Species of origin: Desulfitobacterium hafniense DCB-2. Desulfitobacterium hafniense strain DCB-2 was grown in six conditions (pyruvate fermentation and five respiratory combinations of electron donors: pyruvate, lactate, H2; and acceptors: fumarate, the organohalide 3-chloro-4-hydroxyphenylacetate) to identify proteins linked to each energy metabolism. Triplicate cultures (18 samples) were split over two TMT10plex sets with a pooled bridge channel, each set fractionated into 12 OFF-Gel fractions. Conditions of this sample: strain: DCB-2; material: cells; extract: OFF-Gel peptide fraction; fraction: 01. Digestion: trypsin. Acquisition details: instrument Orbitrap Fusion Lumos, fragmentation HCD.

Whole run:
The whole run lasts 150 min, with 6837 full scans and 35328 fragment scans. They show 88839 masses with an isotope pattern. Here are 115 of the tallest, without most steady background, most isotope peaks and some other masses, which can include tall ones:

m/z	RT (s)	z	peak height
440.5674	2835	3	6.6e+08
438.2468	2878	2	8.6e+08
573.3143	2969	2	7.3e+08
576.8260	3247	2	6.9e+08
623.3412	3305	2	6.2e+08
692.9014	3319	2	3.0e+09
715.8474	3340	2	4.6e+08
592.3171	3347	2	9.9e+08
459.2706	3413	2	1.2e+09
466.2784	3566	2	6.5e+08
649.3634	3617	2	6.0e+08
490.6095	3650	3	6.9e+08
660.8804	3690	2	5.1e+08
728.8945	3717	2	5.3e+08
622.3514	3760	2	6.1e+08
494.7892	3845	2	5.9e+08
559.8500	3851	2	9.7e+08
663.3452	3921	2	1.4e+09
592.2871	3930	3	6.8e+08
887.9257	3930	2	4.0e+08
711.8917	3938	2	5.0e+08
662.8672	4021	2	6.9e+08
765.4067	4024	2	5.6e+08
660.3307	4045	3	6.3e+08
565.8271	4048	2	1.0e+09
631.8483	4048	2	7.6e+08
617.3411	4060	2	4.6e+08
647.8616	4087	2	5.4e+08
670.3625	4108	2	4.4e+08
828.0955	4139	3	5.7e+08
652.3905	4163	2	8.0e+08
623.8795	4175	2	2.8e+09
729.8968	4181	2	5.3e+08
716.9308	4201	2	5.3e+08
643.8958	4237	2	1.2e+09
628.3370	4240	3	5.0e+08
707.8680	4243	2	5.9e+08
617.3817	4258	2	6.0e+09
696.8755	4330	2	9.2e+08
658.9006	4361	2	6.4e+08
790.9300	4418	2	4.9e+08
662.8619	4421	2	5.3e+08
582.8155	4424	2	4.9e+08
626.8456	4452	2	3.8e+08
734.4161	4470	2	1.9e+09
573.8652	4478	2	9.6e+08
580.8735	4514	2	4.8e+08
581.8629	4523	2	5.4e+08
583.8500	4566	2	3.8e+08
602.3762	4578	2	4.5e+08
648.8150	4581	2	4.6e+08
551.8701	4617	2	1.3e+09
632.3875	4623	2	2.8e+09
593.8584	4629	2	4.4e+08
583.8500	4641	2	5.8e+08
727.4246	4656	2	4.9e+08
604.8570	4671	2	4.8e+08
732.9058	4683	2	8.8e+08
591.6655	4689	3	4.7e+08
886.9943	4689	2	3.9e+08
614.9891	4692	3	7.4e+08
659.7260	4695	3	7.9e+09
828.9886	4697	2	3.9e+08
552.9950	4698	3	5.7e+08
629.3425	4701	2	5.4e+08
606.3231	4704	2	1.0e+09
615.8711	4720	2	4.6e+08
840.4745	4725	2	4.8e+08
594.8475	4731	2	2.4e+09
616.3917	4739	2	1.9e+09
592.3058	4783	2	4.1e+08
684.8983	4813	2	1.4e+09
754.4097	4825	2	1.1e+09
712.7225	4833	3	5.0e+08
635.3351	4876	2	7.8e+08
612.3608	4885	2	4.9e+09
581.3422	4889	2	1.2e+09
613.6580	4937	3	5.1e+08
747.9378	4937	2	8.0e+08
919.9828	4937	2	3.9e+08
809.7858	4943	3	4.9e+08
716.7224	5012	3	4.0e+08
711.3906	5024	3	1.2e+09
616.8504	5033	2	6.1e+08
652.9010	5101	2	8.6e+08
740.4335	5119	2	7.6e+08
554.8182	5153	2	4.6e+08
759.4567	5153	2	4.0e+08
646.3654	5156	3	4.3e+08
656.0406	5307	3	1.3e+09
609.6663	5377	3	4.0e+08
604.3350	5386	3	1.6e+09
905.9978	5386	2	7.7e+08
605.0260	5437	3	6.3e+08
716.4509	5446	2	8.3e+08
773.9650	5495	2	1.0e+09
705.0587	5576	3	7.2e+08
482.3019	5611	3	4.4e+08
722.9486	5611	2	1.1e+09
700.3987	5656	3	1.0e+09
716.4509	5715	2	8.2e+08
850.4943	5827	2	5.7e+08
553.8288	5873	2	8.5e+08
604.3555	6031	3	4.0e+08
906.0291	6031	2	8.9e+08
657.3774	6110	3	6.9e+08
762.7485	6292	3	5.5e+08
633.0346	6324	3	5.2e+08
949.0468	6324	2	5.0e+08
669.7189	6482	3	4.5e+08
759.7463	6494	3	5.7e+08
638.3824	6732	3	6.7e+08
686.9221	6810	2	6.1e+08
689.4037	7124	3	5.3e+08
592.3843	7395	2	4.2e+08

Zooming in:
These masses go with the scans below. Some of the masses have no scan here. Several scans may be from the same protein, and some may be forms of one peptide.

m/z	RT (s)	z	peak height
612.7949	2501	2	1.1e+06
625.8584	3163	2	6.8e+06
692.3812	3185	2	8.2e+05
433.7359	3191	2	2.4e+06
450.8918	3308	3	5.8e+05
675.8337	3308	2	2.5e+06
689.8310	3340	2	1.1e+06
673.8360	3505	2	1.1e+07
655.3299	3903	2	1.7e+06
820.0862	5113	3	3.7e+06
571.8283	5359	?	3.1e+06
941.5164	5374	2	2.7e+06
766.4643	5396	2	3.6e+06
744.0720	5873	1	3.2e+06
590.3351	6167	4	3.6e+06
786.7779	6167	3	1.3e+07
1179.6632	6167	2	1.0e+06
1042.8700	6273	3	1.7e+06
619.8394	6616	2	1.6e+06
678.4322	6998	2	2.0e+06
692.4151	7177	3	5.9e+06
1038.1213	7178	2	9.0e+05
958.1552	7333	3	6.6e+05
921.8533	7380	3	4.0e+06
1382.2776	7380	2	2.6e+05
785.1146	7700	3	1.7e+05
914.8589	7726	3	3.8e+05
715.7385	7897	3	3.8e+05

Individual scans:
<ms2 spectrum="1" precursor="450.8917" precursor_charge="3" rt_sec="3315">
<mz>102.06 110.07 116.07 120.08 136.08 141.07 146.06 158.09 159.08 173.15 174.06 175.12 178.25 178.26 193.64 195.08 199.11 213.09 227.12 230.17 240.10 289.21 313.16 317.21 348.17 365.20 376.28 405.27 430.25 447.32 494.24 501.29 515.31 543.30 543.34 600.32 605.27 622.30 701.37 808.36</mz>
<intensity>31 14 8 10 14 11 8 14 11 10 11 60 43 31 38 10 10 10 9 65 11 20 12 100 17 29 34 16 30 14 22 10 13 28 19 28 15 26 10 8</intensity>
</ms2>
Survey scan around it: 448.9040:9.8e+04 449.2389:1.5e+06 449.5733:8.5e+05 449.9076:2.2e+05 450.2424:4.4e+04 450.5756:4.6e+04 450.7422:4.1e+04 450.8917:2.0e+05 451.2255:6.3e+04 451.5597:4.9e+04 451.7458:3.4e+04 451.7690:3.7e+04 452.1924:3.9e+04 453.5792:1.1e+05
Labelled peaks: 175.12 is y1 +R, 365.20 is y2 +W(+3.99), 494.24 is y3 +E, 622.30 is y4 +Q, 808.36 is y6 +GE, 317.21 is b1 +(+229.16)-S, 543.30 is b3 +PE, 600.32 is b4 +G, 158.09 is y1-17, 348.17 is y2-17, 605.27 is y4-17, 289.21 is a1, 515.31 is a3, 102.06 is imm E, 230.17 is whole tag
Sequences that fit:
* (+229.16)-SPEGEQEW(+3.99)R (90%)
From: Probable septum site-determining protein MinC (minC, B8FUT2)

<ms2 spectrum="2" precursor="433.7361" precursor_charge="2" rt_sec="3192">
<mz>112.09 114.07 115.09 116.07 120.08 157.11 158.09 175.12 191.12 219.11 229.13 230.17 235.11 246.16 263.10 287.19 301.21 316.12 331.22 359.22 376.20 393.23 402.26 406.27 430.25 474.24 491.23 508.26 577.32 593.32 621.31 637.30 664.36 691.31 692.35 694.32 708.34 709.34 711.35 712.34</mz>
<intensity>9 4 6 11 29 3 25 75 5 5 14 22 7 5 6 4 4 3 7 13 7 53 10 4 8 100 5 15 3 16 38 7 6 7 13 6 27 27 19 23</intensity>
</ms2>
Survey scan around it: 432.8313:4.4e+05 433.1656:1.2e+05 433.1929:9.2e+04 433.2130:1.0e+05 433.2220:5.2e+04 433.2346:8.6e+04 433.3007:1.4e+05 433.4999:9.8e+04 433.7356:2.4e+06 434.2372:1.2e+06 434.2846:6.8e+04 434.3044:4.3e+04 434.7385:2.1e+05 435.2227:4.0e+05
Labelled peaks: -
Sequences that fit: no reliable match

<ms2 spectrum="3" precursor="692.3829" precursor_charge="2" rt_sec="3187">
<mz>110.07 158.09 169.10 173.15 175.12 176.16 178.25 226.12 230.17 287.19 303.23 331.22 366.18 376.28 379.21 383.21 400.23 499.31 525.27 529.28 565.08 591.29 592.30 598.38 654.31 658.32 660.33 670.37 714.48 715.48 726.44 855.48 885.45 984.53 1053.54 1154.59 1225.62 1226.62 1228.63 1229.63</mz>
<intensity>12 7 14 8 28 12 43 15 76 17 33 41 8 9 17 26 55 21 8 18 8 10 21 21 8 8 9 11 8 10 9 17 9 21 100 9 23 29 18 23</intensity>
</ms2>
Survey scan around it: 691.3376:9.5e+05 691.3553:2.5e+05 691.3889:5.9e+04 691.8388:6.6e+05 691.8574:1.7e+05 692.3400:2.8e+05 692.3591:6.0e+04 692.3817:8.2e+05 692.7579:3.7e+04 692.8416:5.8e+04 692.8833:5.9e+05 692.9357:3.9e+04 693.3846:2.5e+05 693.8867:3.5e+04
Labelled peaks: 175.12 is y1 +R, 400.23 is y3 +PQ, 529.28 is y4 +E, 658.32 is y5 +E, 885.45 is y7 +VQ, 1053.54 is y9 +PA, 331.22 is b1 +(+229.16)-T, 499.31 is b3 +PA, 598.38 is b4 +V, 726.44 is b5 +Q, 855.48 is b6 +E, 984.53 is b7 +E, 158.09 is y1-17, 383.21 is y3-17, 303.23 is a1, 169.10 is internal PA, 226.12 is internal PQ, 525.27 is internal PAVQE, 654.31 is internal PAVQEE, 230.17 is whole tag
Sequences that fit:
* (+229.16)-TPAVQEEPQR (99%)
From: Probable septum site-determining protein MinC (minC, B8FUT2)

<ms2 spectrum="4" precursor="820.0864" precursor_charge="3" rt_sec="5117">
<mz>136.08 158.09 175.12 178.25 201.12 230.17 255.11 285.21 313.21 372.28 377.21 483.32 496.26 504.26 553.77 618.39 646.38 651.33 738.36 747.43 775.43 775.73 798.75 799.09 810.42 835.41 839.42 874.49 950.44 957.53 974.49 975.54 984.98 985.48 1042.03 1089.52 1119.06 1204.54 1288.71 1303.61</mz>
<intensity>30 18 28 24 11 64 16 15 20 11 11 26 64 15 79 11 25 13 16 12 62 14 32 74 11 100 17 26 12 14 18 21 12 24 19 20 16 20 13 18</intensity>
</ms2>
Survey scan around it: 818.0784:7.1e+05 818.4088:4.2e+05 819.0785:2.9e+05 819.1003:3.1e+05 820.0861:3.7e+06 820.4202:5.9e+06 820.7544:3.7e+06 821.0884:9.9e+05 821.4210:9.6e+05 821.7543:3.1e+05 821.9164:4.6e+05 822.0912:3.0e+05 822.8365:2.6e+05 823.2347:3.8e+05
Labelled peaks: 175.12 is y1 +R, 504.26 is y5, 651.33 is y6 +F, 738.36 is y7 +S, 835.41 is y8 +P, 496.26 is y9^2 +R, 553.77 is y10^2 +D, 810.42 is y15^2, 984.98 is y18^2 +GYE, 377.21 is b1 +(+229.16)-M(+15.99), 839.42 is b5, 158.09 is y1-17, 974.49 is y9-17, 1089.52 is y10-17, 1204.54 is y11-17, 1303.61 is y12-17, 483.32 is b3-64, 646.38 is b4-64, 775.43 is b5-64, 874.49 is b6-64, 975.54 is b7-64, 1288.71 is b10-64, 798.75 is precursor-64^3, 201.12 is internal VT, 136.08 is imm Y, 230.17 is whole tag, 799.09 is precursor-64^3 iso1, 985.48 is y18^2 iso1
Sequences that fit:
* (+229.16)-M(+15.99)LGYEVTVVDDRPSFANSGR (99%)
From: Xanthine dehydrogenase (Dhaf_3138, B8G0A0)

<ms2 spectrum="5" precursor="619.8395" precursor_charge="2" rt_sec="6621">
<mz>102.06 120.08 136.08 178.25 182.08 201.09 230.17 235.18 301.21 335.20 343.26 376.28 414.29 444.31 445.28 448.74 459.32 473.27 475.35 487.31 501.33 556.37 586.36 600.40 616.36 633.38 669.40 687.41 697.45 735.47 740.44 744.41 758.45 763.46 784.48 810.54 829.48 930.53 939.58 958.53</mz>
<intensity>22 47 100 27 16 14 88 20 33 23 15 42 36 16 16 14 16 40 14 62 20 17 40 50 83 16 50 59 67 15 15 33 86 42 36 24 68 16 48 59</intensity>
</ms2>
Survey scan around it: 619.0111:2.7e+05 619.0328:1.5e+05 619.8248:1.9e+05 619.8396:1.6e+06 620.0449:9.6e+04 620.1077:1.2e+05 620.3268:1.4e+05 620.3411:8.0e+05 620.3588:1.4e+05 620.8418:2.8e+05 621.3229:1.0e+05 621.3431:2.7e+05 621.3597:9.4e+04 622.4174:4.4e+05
Labelled peaks: 182.08 is y1 +Y, 473.27 is b2 +(+229.16)-GW, 586.36 is b3 +L, 687.41 is b4 +T, 758.45 is b5 +A, 829.48 is b6 +A, 958.53 is b7 +E, 669.40 is b4-18, 740.44 is b5-18, 445.28 is a2, 930.53 is a7, 102.06 is imm E, 136.08 is imm Y, 230.17 is whole tag
Sequences that fit:
* (+229.16)-GWLTAAEVY (99%)
From: Probable septum site-determining protein MinC (minC, B8FUT2)

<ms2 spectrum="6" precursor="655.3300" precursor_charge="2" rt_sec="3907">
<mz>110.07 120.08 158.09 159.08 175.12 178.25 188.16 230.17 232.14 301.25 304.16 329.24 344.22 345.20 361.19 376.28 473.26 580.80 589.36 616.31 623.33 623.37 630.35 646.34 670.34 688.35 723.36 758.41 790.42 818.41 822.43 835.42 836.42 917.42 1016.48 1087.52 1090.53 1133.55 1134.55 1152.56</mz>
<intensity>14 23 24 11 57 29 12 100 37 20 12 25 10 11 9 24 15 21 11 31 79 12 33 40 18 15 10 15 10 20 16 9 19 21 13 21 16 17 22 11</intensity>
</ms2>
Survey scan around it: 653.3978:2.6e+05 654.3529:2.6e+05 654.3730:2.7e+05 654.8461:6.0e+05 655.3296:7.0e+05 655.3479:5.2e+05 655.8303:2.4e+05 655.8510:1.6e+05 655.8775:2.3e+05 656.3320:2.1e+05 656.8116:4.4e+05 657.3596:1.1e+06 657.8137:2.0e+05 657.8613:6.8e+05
Labelled peaks: 175.12 is y1 +R, 304.16 is y2 +E, 329.24 is b1 +(+229.16)-V, 630.35 is b3 +WD, 758.41 is b4 +Q, 158.09 is y1-17, 616.31 is y5-64, 917.42 is y7-64, 301.25 is a1, 623.33 is precursor-64^2, 230.17 is whole tag
Sequences that fit:
* (+229.16)-VWDQM(+15.99)TER (99%)
From: Transcriptional regulator, BadM/Rrf2 family (Dhaf_1145, B8G0Y9)

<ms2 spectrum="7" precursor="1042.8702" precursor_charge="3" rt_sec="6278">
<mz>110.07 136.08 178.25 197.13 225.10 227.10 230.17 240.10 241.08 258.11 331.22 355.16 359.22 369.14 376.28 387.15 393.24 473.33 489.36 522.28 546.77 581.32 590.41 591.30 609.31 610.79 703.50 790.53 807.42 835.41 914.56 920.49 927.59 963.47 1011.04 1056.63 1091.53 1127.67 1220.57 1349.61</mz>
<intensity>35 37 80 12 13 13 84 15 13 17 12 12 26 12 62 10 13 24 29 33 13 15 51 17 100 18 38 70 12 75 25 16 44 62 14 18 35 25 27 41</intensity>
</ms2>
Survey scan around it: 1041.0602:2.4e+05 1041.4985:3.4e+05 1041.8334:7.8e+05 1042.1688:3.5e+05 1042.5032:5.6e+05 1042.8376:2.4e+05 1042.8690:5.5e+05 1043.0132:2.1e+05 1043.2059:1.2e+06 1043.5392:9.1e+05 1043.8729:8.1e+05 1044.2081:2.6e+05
Labelled peaks: 376.28 is y1 +K(+229.16), 489.36 is y2 +L, 590.41 is y3 +T, 703.50 is y4 +L, 790.53 is y5 +S, 927.59 is y6 +H, 1056.63 is y7 +E, 1127.67 is y8 +A, 359.22 is b1 +(+229.16)-E, 522.28 is b2 +Y, 609.31 is b3 +S, 835.41 is b5 +PE, 963.47 is b6 +Q, 1091.53 is b7 +Q, 1220.57 is b8 +E, 1349.61 is b9 +E, 591.30 is b3-18, 331.22 is a1, 581.32 is a3, 807.42 is a5, 225.10 is internal HS, 227.10 is internal PE, 240.10 is internal EQ-18, 258.11 is internal EQ, 355.16 is internal PEQ, 369.14 is internal QEE-18, 387.15 is internal QEE, 110.07 is imm H, 136.08 is imm Y, 230.17 is whole tag
Sequences that fit:
* (+229.16)-EYSPEQQEELTYC(+57.02)LAEHSLTLK(+229.16) (99%)
From: Probable septum site-determining protein MinC (minC, B8FUT2)

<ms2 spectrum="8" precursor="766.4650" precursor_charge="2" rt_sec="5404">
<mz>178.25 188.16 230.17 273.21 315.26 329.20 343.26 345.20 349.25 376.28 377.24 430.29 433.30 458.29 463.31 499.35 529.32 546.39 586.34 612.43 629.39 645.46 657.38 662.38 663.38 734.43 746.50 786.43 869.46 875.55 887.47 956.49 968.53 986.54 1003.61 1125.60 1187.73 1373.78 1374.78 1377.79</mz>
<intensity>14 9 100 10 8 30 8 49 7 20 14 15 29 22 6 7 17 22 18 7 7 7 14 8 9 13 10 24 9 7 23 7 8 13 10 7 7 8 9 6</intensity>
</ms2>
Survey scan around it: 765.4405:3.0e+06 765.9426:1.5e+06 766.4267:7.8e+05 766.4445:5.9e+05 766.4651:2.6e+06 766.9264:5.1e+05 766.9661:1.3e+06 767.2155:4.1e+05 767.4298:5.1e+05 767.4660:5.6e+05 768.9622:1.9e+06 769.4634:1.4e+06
Labelled peaks: 376.28 is y1 +K(+229.16), 433.30 is y2 +G, 546.39 is y3 +L, 645.46 is y4 +V, 746.50 is y5 +T, 875.55 is y6 +E, 1003.61 is y8 +GA, 1187.73 is y10 +LA, 345.20 is b1 +(+229.16)-D, 458.29 is b2 +L, 529.32 is b3 +A, 586.34 is b4 +G, 657.38 is b5 +A, 786.43 is b6 +E, 887.47 is b7 +T, 986.54 is b8 +V, 869.46 is b7-18, 968.53 is b8-18, 430.29 is a2, 629.39 is a5, 230.17 is whole tag
Sequences that fit:
* (+229.16)-DLAGAETVLGK(+229.16) (99%)
From: Peptidase U62 modulator of DNA gyrase (Dhaf_4087, B8FT80)

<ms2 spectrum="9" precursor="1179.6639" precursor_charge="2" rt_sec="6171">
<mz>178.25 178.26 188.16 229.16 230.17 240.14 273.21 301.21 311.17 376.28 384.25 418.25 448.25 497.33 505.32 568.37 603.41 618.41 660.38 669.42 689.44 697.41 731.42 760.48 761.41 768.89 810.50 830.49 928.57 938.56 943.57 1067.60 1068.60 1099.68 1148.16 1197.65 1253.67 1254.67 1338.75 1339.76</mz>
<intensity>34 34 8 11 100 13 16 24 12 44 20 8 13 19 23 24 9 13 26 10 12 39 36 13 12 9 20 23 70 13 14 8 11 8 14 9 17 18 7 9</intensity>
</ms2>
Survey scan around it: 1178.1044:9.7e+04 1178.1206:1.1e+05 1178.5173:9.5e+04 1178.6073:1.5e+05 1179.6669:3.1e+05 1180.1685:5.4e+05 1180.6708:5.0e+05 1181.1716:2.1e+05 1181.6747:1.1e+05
Labelled peaks: 376.28 is y1 +K(+229.16), 505.32 is y2 +E, 618.41 is y3 +L, 689.44 is y4 +A, 760.48 is y5 +A, 928.57 is y7 +PA, 301.21 is b1 +(+229.16)-A, 448.25 is b2 +M(+15.99), 761.41 is b5 +LAE, 1338.75 is y11-18, 384.25 is b2-64, 497.33 is b3-64, 568.37 is b4-64, 697.41 is b5-64, 810.50 is b6-64, 938.56 is b7-64, 1067.60 is b8-64, 1253.67 is b10-64, 273.21 is a1, 240.14 is internal PAA, 311.17 is internal PAAA, 230.17 is whole tag, 1254.67 is b10-64 iso1, 1339.76 is y11-18 iso1
Sequences that fit:
* (+229.16)-AM(+15.99)LAELQEEGIPAAALEK(+229.16) (99%)
From: Xanthine dehydrogenase (Dhaf_3138, B8G0A0)

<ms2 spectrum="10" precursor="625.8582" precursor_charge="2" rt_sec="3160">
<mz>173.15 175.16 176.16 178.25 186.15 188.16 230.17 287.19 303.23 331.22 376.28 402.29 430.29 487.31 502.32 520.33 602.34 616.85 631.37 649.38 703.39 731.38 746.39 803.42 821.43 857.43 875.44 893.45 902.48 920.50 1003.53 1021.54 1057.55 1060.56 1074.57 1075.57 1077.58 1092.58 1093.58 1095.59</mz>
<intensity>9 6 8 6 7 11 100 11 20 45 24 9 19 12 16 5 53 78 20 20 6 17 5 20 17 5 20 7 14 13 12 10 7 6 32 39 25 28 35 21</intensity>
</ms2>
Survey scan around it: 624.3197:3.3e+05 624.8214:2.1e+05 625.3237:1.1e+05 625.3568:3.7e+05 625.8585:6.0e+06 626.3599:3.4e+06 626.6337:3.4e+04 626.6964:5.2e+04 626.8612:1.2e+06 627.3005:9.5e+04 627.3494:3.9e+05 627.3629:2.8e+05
Labelled peaks: -
Sequences that fit: unknown

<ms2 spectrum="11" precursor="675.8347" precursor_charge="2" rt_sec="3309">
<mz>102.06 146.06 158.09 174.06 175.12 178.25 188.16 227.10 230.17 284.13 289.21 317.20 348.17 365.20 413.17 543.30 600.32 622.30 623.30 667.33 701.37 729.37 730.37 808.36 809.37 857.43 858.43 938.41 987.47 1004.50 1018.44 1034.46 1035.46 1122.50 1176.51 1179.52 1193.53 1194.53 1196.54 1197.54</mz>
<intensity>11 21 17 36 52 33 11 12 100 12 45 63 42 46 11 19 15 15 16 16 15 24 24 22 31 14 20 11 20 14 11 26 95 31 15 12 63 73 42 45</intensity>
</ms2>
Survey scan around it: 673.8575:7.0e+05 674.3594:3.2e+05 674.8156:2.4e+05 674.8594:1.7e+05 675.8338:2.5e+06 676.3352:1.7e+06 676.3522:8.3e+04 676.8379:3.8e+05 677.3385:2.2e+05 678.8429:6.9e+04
Same neutral mass as scan 1, at another charge and at about the same time. Recurring here: scan 1's b1, b3, b4, y1, y2, y4 and y6.
Labelled peaks: 175.12 is y1 +R, 365.20 is y2 +W(+3.99), 622.30 is y4 +QE, 808.36 is y6 +GE, 1034.46 is y8 +PE, 317.20 is b1 +(+229.16)-S, 543.30 is b3 +PE, 600.32 is b4 +G, 729.37 is b5 +E, 857.43 is b6 +Q, 158.09 is y1-17, 348.17 is y2-17, 289.21 is a1, 701.37 is a5, 284.13 is internal PEG, 413.17 is internal PEGE, 102.06 is imm E, 230.17 is whole tag
Sequences that fit:
* (+229.16)-SPEGEQEW(+3.99)R (90%)
From: Probable septum site-determining protein MinC (minC, B8FUT2)

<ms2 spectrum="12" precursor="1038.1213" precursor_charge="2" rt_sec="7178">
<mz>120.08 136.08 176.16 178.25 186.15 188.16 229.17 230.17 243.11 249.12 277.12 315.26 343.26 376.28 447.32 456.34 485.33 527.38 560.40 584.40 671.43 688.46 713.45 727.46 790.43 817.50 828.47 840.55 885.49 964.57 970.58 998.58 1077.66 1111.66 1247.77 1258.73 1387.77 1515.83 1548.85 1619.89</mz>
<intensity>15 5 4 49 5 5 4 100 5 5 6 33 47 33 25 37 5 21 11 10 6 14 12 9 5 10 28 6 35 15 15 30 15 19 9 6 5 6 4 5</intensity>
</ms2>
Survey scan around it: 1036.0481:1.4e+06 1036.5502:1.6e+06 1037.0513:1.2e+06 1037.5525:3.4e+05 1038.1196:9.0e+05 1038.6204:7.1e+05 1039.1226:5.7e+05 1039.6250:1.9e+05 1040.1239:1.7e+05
Labelled peaks: 376.28 is y1 +K(+229.16), 447.32 is y2 +A, 560.40 is y3 +L, 688.46 is y4 +Q, 817.50 is y5 +E, 964.57 is y6 +F, 1077.66 is y7 +L, 1247.77 is y9 +GI, 1548.85 is y12 +GED, 1619.89 is y13 +A, 343.26 is b1 +(+229.16)-I, 456.34 is b2 +L, 527.38 is b3 +A, 584.40 is b4 +G, 713.45 is b5 +E, 828.47 is b6 +D, 885.49 is b7 +G, 998.58 is b8 +I, 1111.66 is b9 +L, 1258.73 is b10 +F, 1387.77 is b11 +E, 1515.83 is b12 +Q, 671.43 is y4-17, 315.26 is a1, 970.58 is a8, 249.12 is internal FE-28, 277.12 is internal FE, 120.08 is imm F, 230.17 is whole tag
Sequences that fit:
* (+229.16)-ILAGEDGILFEQLAK(+229.16) (99%)
From: Peptidase U62 modulator of DNA gyrase (Dhaf_4087, B8FT80)

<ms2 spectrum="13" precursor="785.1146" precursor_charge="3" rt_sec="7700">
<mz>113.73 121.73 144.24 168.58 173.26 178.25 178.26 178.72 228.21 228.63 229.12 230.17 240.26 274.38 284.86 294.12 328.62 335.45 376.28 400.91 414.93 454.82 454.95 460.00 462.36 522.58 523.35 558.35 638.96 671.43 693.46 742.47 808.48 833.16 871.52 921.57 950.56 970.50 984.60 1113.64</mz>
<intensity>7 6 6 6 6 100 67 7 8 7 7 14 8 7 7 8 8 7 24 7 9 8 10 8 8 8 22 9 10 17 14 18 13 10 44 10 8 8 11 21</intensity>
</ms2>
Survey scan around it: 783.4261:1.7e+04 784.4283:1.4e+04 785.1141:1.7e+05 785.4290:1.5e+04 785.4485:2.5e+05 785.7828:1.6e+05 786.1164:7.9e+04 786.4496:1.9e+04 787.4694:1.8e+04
Labelled peaks: -
Sequences that fit: unidentified

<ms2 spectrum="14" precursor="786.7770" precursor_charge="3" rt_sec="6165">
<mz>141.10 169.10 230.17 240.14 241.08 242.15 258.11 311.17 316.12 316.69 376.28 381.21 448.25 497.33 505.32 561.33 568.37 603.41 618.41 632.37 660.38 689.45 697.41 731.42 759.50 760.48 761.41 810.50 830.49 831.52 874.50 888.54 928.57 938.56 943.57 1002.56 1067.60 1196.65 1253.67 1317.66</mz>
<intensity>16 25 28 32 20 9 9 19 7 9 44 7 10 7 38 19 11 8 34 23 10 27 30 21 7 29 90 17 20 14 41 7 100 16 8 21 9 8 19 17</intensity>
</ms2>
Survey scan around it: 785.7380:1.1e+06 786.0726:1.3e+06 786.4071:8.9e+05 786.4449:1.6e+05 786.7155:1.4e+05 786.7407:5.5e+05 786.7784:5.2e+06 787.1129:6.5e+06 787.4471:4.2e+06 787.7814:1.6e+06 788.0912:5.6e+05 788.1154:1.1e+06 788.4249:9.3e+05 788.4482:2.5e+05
The same neutral mass as scan 9, in a different charge state and at about the same time. Recurring here: that scan's b2, b5, y1, y2, y3, y4, y5 and y7.
Labelled peaks: 376.28 is y1 +K(+229.16), 505.32 is y2 +E, 618.41 is y3 +L, 689.45 is y4 +A, 760.48 is y5 +A, 831.52 is y6 +A, 928.57 is y7 +P, 448.25 is b2 +(+229.16)-AM(+15.99), 561.33 is b3 +L, 632.37 is b4 +A, 761.41 is b5 +E, 874.50 is b6 +L, 1002.56 is b7 +Q, 1317.66 is b10 +EEG, 497.33 is b3-64, 568.37 is b4-64, 697.41 is b5-64, 810.50 is b6-64, 938.56 is b7-64, 1067.60 is b8-64, 1196.65 is b9-64, 1253.67 is b10-64, 141.10 is internal PA-28, 169.10 is internal PA, 240.14 is internal PAA, 242.15 is internal LQ, 258.11 is internal QE, 311.17 is internal PAAA, 316.12 is internal EEG, 230.17 is whole tag
Sequences that fit:
* (+229.16)-AM(+15.99)LAELQEEGIPAAALEK(+229.16) (99%)
From: Xanthine dehydrogenase (Dhaf_3138, B8G0A0)

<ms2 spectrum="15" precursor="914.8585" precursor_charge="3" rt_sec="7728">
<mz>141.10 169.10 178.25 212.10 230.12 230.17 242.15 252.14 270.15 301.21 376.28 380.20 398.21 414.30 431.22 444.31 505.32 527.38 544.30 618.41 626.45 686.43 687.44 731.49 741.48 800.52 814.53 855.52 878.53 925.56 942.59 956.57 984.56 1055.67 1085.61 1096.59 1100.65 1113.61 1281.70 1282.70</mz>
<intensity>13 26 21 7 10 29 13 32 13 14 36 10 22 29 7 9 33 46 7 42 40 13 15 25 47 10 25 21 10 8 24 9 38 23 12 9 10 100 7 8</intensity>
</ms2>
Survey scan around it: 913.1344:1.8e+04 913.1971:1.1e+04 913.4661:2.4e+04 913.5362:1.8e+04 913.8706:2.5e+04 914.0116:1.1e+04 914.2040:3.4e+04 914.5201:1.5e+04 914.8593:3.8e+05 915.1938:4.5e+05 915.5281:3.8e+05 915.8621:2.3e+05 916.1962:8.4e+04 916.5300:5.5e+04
Labelled peaks: 376.28 is y1 +K(+229.16), 505.32 is y2 +E, 618.41 is y3 +L, 731.49 is y4 +L, 878.53 is y5 +M(+15.99), 301.21 is b1 +(+229.16)-A, 414.30 is b2 +I, 527.38 is b3 +I, 626.45 is b4 +V, 741.48 is b5 +D, 855.52 is b6 +N, 984.56 is b7 +E, 1113.61 is b8 +E, 1281.70 is b10 +PA, 814.53 is y5-64, 942.59 is y6-64, 1055.67 is y7-64, 1096.59 is b8-17, 956.57 is a7, 1085.61 is a8, 141.10 is internal PA-28, 169.10 is internal PA, 212.10 is internal TQ-18, 230.12 is internal TQ, 242.15 is internal QI, 252.14 is internal PAT-18, 270.15 is internal PAT, 398.21 is internal PATQ, 230.17 is whole tag, 1282.70 is b10 iso1
Sequences that fit:
* (+229.16)-AIIVDNEEPATQILQM(+15.99)LLEK(+229.16) (99%)
From: Stage 0 sporulation protein A homolog (Dhaf_0410, B8G1V4)

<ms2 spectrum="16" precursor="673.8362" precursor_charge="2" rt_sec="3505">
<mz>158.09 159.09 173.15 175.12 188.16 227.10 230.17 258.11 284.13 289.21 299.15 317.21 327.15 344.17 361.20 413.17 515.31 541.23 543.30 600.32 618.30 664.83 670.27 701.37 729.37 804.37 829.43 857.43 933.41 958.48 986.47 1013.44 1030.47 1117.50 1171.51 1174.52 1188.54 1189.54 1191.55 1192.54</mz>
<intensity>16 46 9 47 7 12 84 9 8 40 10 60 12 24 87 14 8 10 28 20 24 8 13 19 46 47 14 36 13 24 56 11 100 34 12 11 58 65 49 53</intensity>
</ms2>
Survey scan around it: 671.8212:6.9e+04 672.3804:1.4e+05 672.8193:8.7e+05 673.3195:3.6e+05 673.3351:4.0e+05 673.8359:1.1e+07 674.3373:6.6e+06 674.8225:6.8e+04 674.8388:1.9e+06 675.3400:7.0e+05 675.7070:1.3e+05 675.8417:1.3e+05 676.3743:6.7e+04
Against scan 1, this peptide measures about 4.00 Da lighter. Shared peaks include that scan's b1, b3, b4 and y1. Moved by the same mass: that scan's y2 to 361.20, y4 to 618.30, y6 to 804.37.
Labelled peaks: 175.12 is y1 +R, 361.20 is y2 +W, 618.30 is y4 +QE, 804.37 is y6 +GE, 933.41 is y7 +E, 1030.47 is y8 +P, 317.21 is b1 +(+229.16)-S, 543.30 is b3 +PE, 600.32 is b4 +G, 729.37 is b5 +E, 857.43 is b6 +Q, 986.47 is b7 +E, 158.09 is y1-17, 344.17 is y2-17, 1013.44 is y8-17, 289.21 is a1, 515.31 is a3, 701.37 is a5, 829.43 is a6, 958.48 is a7, 664.83 is precursor-18^2, 227.10 is internal PE, 258.11 is internal EQ, 284.13 is internal PEG, 413.17 is internal PEGE, 541.23 is internal PEGEQ, 670.27 is internal PEGEQE, 159.09 is imm W, 230.17 is whole tag
Sequences that fit:
* (+229.16)-SPEGEQEWR (99%)
From: Probable septum site-determining protein MinC (minC, B8FUT2)

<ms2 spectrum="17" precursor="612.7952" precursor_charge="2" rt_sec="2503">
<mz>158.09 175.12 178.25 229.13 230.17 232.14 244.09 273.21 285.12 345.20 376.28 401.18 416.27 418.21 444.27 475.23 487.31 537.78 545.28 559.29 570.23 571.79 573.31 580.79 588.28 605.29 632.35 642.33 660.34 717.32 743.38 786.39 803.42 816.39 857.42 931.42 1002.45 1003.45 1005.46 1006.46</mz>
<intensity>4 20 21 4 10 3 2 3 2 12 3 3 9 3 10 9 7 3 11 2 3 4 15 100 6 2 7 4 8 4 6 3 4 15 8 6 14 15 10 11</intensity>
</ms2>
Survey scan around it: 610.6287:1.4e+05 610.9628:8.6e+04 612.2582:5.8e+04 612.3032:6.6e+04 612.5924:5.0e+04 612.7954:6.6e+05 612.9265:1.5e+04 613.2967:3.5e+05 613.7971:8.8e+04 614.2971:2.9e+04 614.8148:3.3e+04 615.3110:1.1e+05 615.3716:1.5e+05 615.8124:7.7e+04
Labelled peaks: 175.12 is y1 +R, 418.21 is y3 +NE, 345.20 is b1 +(+229.16)-D, 444.27 is b2 +V, 573.31 is b3 +E, 660.34 is b4 +S, 158.09 is y1-17, 401.18 is y3-17, 588.28 is y5-64, 717.32 is y6-64, 816.39 is y7-64, 642.33 is b4-18, 743.38 is b5-64, 857.42 is b6-64, 416.27 is a2, 632.35 is a4, 580.79 is precursor-64^2, 230.17 is whole tag
Sequences that fit:
* (+229.16)-DVESM(+15.99)NER (99%)
From: Uncharacterized protein (Dhaf_3103, B8G065)

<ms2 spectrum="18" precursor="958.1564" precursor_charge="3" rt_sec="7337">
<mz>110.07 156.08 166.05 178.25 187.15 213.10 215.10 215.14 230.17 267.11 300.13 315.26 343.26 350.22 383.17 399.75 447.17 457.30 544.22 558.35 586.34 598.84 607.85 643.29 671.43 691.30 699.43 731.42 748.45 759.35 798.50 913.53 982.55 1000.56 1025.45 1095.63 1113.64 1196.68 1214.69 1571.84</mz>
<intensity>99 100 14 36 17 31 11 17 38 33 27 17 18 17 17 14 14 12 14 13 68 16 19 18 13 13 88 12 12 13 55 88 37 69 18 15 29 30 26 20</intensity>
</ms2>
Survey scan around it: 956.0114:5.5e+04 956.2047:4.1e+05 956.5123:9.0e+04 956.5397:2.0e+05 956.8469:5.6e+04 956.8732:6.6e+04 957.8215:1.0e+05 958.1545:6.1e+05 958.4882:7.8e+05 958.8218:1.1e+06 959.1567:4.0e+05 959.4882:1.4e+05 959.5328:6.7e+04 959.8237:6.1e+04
Labelled peaks: 156.08 is y1 +H, 213.10 is y2 +G, 300.13 is y3 +S, 447.17 is y4 +M(+15.99), 343.26 is b1 +(+229.16)-I, 457.30 is b2 +N, 586.34 is b3 +E, 699.43 is b4 +L, 798.50 is b5 +V, 913.53 is b6 +D, 1000.56 is b7 +S, 1113.64 is b8 +L, 1214.69 is b9 +T, 1571.84 is b12 +LED, 383.17 is y4-64, 759.35 is y7-64, 1025.45 is y9-64, 982.55 is b7-18, 1095.63 is b8-18, 1196.68 is b9-18, 315.26 is a1, 558.35 is a3, 671.43 is a4, 187.15 is internal LT-28, 215.10 is internal VD, 215.14 is internal LT, 267.11 is internal HE, 350.22 is internal LVH, 544.22 is internal HEYN, 110.07 is imm H, 230.17 is whole tag
Sequences that fit:
* (+229.16)-INELVDSLTLEDLVHEYNVM(+15.99)SGH (95%)
From: Transcriptional regulator, BadM/Rrf2 family (Dhaf_1145, B8G0Y9)

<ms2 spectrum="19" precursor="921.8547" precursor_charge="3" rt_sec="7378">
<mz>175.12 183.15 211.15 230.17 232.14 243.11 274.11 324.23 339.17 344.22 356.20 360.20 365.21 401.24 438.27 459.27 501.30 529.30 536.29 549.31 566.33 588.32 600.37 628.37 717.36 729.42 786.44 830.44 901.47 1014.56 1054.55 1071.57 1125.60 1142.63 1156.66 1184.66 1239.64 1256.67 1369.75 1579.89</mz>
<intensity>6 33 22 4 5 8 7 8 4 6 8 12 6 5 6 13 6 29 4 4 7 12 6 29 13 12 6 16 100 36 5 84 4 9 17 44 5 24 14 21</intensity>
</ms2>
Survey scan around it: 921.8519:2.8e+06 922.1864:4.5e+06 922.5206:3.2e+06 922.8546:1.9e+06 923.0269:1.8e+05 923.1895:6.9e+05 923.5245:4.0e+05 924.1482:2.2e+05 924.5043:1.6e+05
Labelled peaks: 175.12 is y1 +R, 232.14 is y2 +G, 360.20 is y4 +GA, 459.27 is y5 +V, 588.32 is y6 +E, 717.36 is y7 +E, 830.44 is y8 +L, 1142.63 is y11 +QIA, 1256.67 is y12 +N, 1369.75 is y13 +L, 1579.89 is y15 +PI, 344.22 is b1 +(+229.16)-N, 401.24 is b2 +G, 529.30 is b3 +Q, 628.37 is b4 +V, 729.42 is b5 +T, 786.44 is b6 +G, 901.47 is b7 +D, 1014.56 is b8 +L, 1071.57 is b9 +G, 1184.66 is b10 +L, 1125.60 is y11-17, 1239.64 is y12-17, 1054.55 is b9-17, 501.30 is a3, 600.37 is a4, 1156.66 is a10, 183.15 is internal LP-28, 211.15 is internal LP, 243.11 is internal NQ, 274.11 is internal TGD, 324.23 is internal LPI, 356.20 is internal LNQ, 438.27 is internal PILN, 566.33 is internal PILNQ, 230.17 is whole tag
Sequences that fit:
* (+229.16)-NGQVTGDLGLPILNQIALEEVGAGR (99%)
From: Xanthine dehydrogenase (Dhaf_3138, B8G0A0)

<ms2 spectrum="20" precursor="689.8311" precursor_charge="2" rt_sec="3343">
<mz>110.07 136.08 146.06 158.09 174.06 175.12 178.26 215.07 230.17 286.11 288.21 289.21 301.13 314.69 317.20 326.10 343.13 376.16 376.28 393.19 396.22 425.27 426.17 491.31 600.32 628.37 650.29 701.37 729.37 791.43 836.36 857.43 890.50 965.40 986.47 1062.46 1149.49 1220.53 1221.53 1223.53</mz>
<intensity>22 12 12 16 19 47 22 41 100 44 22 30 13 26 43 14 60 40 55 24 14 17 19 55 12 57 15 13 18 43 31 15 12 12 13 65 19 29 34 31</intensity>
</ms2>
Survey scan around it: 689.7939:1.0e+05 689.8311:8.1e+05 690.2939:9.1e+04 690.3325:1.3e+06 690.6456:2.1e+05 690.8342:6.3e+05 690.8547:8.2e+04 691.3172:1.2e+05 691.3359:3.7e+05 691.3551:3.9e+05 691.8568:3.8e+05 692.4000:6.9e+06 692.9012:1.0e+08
Compared with scan 16, this peptide measures about 31.99 Da heavier. Recurring here: scan 16's b1, b4, b5, b6, b7 and y1. Moved by the same mass: that scan's y2 to 393.19, y4 to 650.29, y6 to 836.36, y7 to 965.40, y8 to 1062.46.
Labelled peaks: 175.12 is y1 +R, 393.19 is y2 +W(+31.99), 650.29 is y4 +QE, 836.36 is y6 +GE, 965.40 is y7 +E, 1062.46 is y8 +P, 317.20 is b1 +(+229.16)-S, 600.32 is b4 +PEG, 729.37 is b5 +E, 857.43 is b6 +Q, 986.47 is b7 +E, 158.09 is y1-17, 376.16 is y2-17, 289.21 is a1, 701.37 is a5, 230.17 is whole tag
Sequences that fit:
* (+229.16)-SPEGEQEW(+31.99)R (90%)
From: Probable septum site-determining protein MinC (minC, B8FUT2)

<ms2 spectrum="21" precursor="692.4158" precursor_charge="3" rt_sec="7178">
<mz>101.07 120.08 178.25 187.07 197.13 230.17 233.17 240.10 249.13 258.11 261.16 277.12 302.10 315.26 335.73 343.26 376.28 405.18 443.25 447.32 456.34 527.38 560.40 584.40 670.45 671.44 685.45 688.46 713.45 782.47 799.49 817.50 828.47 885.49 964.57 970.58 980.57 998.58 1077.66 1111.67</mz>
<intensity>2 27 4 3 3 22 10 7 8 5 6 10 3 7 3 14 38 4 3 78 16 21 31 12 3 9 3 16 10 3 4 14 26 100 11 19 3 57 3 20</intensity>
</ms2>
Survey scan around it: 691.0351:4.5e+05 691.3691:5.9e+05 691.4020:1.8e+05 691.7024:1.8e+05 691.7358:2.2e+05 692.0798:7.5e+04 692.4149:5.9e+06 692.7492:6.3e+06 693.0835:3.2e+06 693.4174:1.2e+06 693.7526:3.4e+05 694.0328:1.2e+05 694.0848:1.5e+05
Same neutral mass as scan 12, in a different charge state and at about the same time. Shared peaks include that scan's b9, y1, y2, y3, y4, y5, y6 and y7.
Labelled peaks: 376.28 is y1 +K(+229.16), 447.32 is y2 +A, 560.40 is y3 +L, 688.46 is y4 +Q, 817.50 is y5 +E, 964.57 is y6 +F, 1077.66 is y7 +L, 343.26 is b1 +(+229.16)-I, 456.34 is b2 +L, 527.38 is b3 +A, 584.40 is b4 +G, 713.45 is b5 +E, 828.47 is b6 +D, 885.49 is b7 +G, 998.58 is b8 +I, 1111.67 is b9 +L, 670.45 is y4-18, 671.44 is y4-17, 799.49 is y5-18, 980.57 is b8-18, 315.26 is a1, 685.45 is a5, 970.58 is a8, 187.07 is internal GE, 233.17 is internal LF-28, 240.10 is internal EQ-18, 249.13 is internal FE-28, 258.11 is internal EQ, 261.16 is internal LF, 277.12 is internal FE, 302.10 is internal GED, 405.18 is internal FEQ, 101.07 is imm Q, 120.08 is imm F, 230.17 is whole tag
Sequences that fit:
* (+229.16)-ILAGEDGILFEQLAK(+229.16) (99%)
From: Peptidase U62 modulator of DNA gyrase (Dhaf_4087, B8FT80)

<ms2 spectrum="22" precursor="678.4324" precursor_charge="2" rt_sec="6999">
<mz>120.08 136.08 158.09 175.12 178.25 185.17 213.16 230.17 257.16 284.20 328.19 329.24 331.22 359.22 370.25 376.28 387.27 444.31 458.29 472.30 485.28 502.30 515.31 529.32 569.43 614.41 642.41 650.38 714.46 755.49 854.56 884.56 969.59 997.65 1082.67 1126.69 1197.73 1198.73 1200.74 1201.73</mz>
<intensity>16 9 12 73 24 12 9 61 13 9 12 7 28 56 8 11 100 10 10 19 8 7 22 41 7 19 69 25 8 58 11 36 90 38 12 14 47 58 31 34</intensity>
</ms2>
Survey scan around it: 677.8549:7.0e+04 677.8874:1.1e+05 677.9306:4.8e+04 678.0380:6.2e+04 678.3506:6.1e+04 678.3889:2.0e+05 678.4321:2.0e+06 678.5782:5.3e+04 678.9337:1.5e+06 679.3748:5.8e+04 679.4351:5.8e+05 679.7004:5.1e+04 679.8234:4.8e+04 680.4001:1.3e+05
Labelled peaks: 175.12 is y1 +R, 387.27 is y3 +LV, 502.30 is y4 +D, 714.46 is y6 +IV, 884.56 is y8 +GL, 997.65 is y9 +I, 359.22 is b1 +(+229.16)-E, 472.30 is b2 +I, 529.32 is b3 +G, 642.41 is b4 +L, 755.49 is b5 +I, 854.56 is b6 +V, 969.59 is b7 +D, 1082.67 is b8 +L, 158.09 is y1-17, 257.16 is y2-17, 370.25 is y3-17, 485.28 is y4-17, 331.22 is a1, 444.31 is a2, 614.41 is a4, 185.17 is internal IV-28, 213.16 is internal IV, 284.20 is internal IGL, 328.19 is internal IVD, 230.17 is whole tag
Sequences that fit:
* (+229.16)-EIGLIVDLVR (99%)
From: Uncharacterized protein (Dhaf_3103, B8G065)

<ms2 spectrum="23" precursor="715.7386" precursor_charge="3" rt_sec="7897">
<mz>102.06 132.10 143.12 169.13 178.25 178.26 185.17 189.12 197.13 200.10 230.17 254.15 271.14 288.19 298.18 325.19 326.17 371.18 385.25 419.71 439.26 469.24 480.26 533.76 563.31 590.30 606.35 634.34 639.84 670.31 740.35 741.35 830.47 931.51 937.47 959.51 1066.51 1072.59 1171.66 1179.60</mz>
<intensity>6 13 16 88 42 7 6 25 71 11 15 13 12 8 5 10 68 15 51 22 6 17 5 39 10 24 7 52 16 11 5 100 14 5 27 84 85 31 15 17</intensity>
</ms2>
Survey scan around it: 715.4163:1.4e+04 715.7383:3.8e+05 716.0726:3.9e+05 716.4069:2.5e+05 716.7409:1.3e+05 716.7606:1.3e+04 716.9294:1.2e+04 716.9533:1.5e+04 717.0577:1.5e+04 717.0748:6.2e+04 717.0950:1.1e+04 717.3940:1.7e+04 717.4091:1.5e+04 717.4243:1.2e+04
Labelled peaks: -
Sequences that fit: no confident match

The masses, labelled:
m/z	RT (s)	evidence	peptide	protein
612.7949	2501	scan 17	(+229.16)-DVESM(+15.99)NER	Uncharacterized protein (B8G065)
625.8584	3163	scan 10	not assigned	-
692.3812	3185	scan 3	(+229.16)-TPAVQEEPQR	minC
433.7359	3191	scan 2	not assigned	-
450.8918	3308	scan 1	(+229.16)-SPEGEQEW(+3.99)R	minC
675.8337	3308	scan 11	(+229.16)-SPEGEQEW(+3.99)R	minC
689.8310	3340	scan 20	(+229.16)-SPEGEQEW(+31.99)R	minC
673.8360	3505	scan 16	(+229.16)-SPEGEQEWR	minC
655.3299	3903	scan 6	(+229.16)-VWDQM(+15.99)TER	Transcriptional regulator, BadM/Rrf2 family (B8G0Y9)
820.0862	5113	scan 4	(+229.16)-M(+15.99)LGYEVTVVDDRPSFANSGR	Xanthine dehydrogenase (B8G0A0)
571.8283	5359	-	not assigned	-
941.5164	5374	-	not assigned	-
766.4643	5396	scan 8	(+229.16)-DLAGAETVLGK(+229.16)	Peptidase U62 modulator of DNA gyrase (B8FT80)
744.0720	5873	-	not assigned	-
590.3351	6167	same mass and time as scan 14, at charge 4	(+229.16)-AM(+15.99)LAELQEEGIPAAALEK(+229.16)	Xanthine dehydrogenase (B8G0A0)
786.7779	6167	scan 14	(+229.16)-AM(+15.99)LAELQEEGIPAAALEK(+229.16)	Xanthine dehydrogenase (B8G0A0)
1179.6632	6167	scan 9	(+229.16)-AM(+15.99)LAELQEEGIPAAALEK(+229.16)	Xanthine dehydrogenase (B8G0A0)
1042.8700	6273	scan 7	(+229.16)-EYSPEQQEELTYC(+57.02)LAEHSLTLK(+229.16)	minC
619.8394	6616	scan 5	(+229.16)-GWLTAAEVY	minC
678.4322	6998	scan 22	(+229.16)-EIGLIVDLVR	Uncharacterized protein (B8G065)
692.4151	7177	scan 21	(+229.16)-ILAGEDGILFEQLAK(+229.16)	Peptidase U62 modulator of DNA gyrase (B8FT80)
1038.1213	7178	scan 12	(+229.16)-ILAGEDGILFEQLAK(+229.16)	Peptidase U62 modulator of DNA gyrase (B8FT80)
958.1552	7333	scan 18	(+229.16)-INELVDSLTLEDLVHEYNVM(+15.99)SGH	Transcriptional regulator, BadM/Rrf2 family (B8G0Y9)
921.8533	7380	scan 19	(+229.16)-NGQVTGDLGLPILNQIALEEVGAGR	Xanthine dehydrogenase (B8G0A0)
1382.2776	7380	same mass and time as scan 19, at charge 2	(+229.16)-NGQVTGDLGLPILNQIALEEVGAGR	Xanthine dehydrogenase (B8G0A0)
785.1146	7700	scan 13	not assigned	-
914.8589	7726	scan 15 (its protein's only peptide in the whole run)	(+229.16)-AIIVDNEEPATQILQM(+15.99)LLEK(+229.16)	Stage 0 sporulation protein A homolog (B8G1V4) (rests on one peptide)
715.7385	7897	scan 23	not assigned	-

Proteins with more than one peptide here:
- Scans 1, 3, 5, 7, 11, 16 and 20: 4 peptides of Probable septum site-determining protein MinC (minC, B8FUT2). These scans cover residues 57-87, 93-102 and 191-199 of its 228 residues.
- Scans 4, 9, 14 and 19: 3 peptides of Xanthine dehydrogenase (Dhaf_3138, B8G0A0). These scans cover residues 150-174, 230-249 and 312-329 of its 398 residues.
- Scans 6 and 18: 2 peptides of Transcriptional regulator, BadM/Rrf2 family (Dhaf_1145, B8G0Y9). These scans cover residues 110-140 of its 147 residues.
- Scans 8, 12 and 21: 2 peptides of Peptidase U62 modulator of DNA gyrase (Dhaf_4087, B8FT80). These scans cover residues 129-143 and 412-422 of its 440 residues.
- Scans 17 and 22: 2 peptides of Uncharacterized protein (Dhaf_3103, B8G065). These scans cover residues 98-115 of its 170 residues.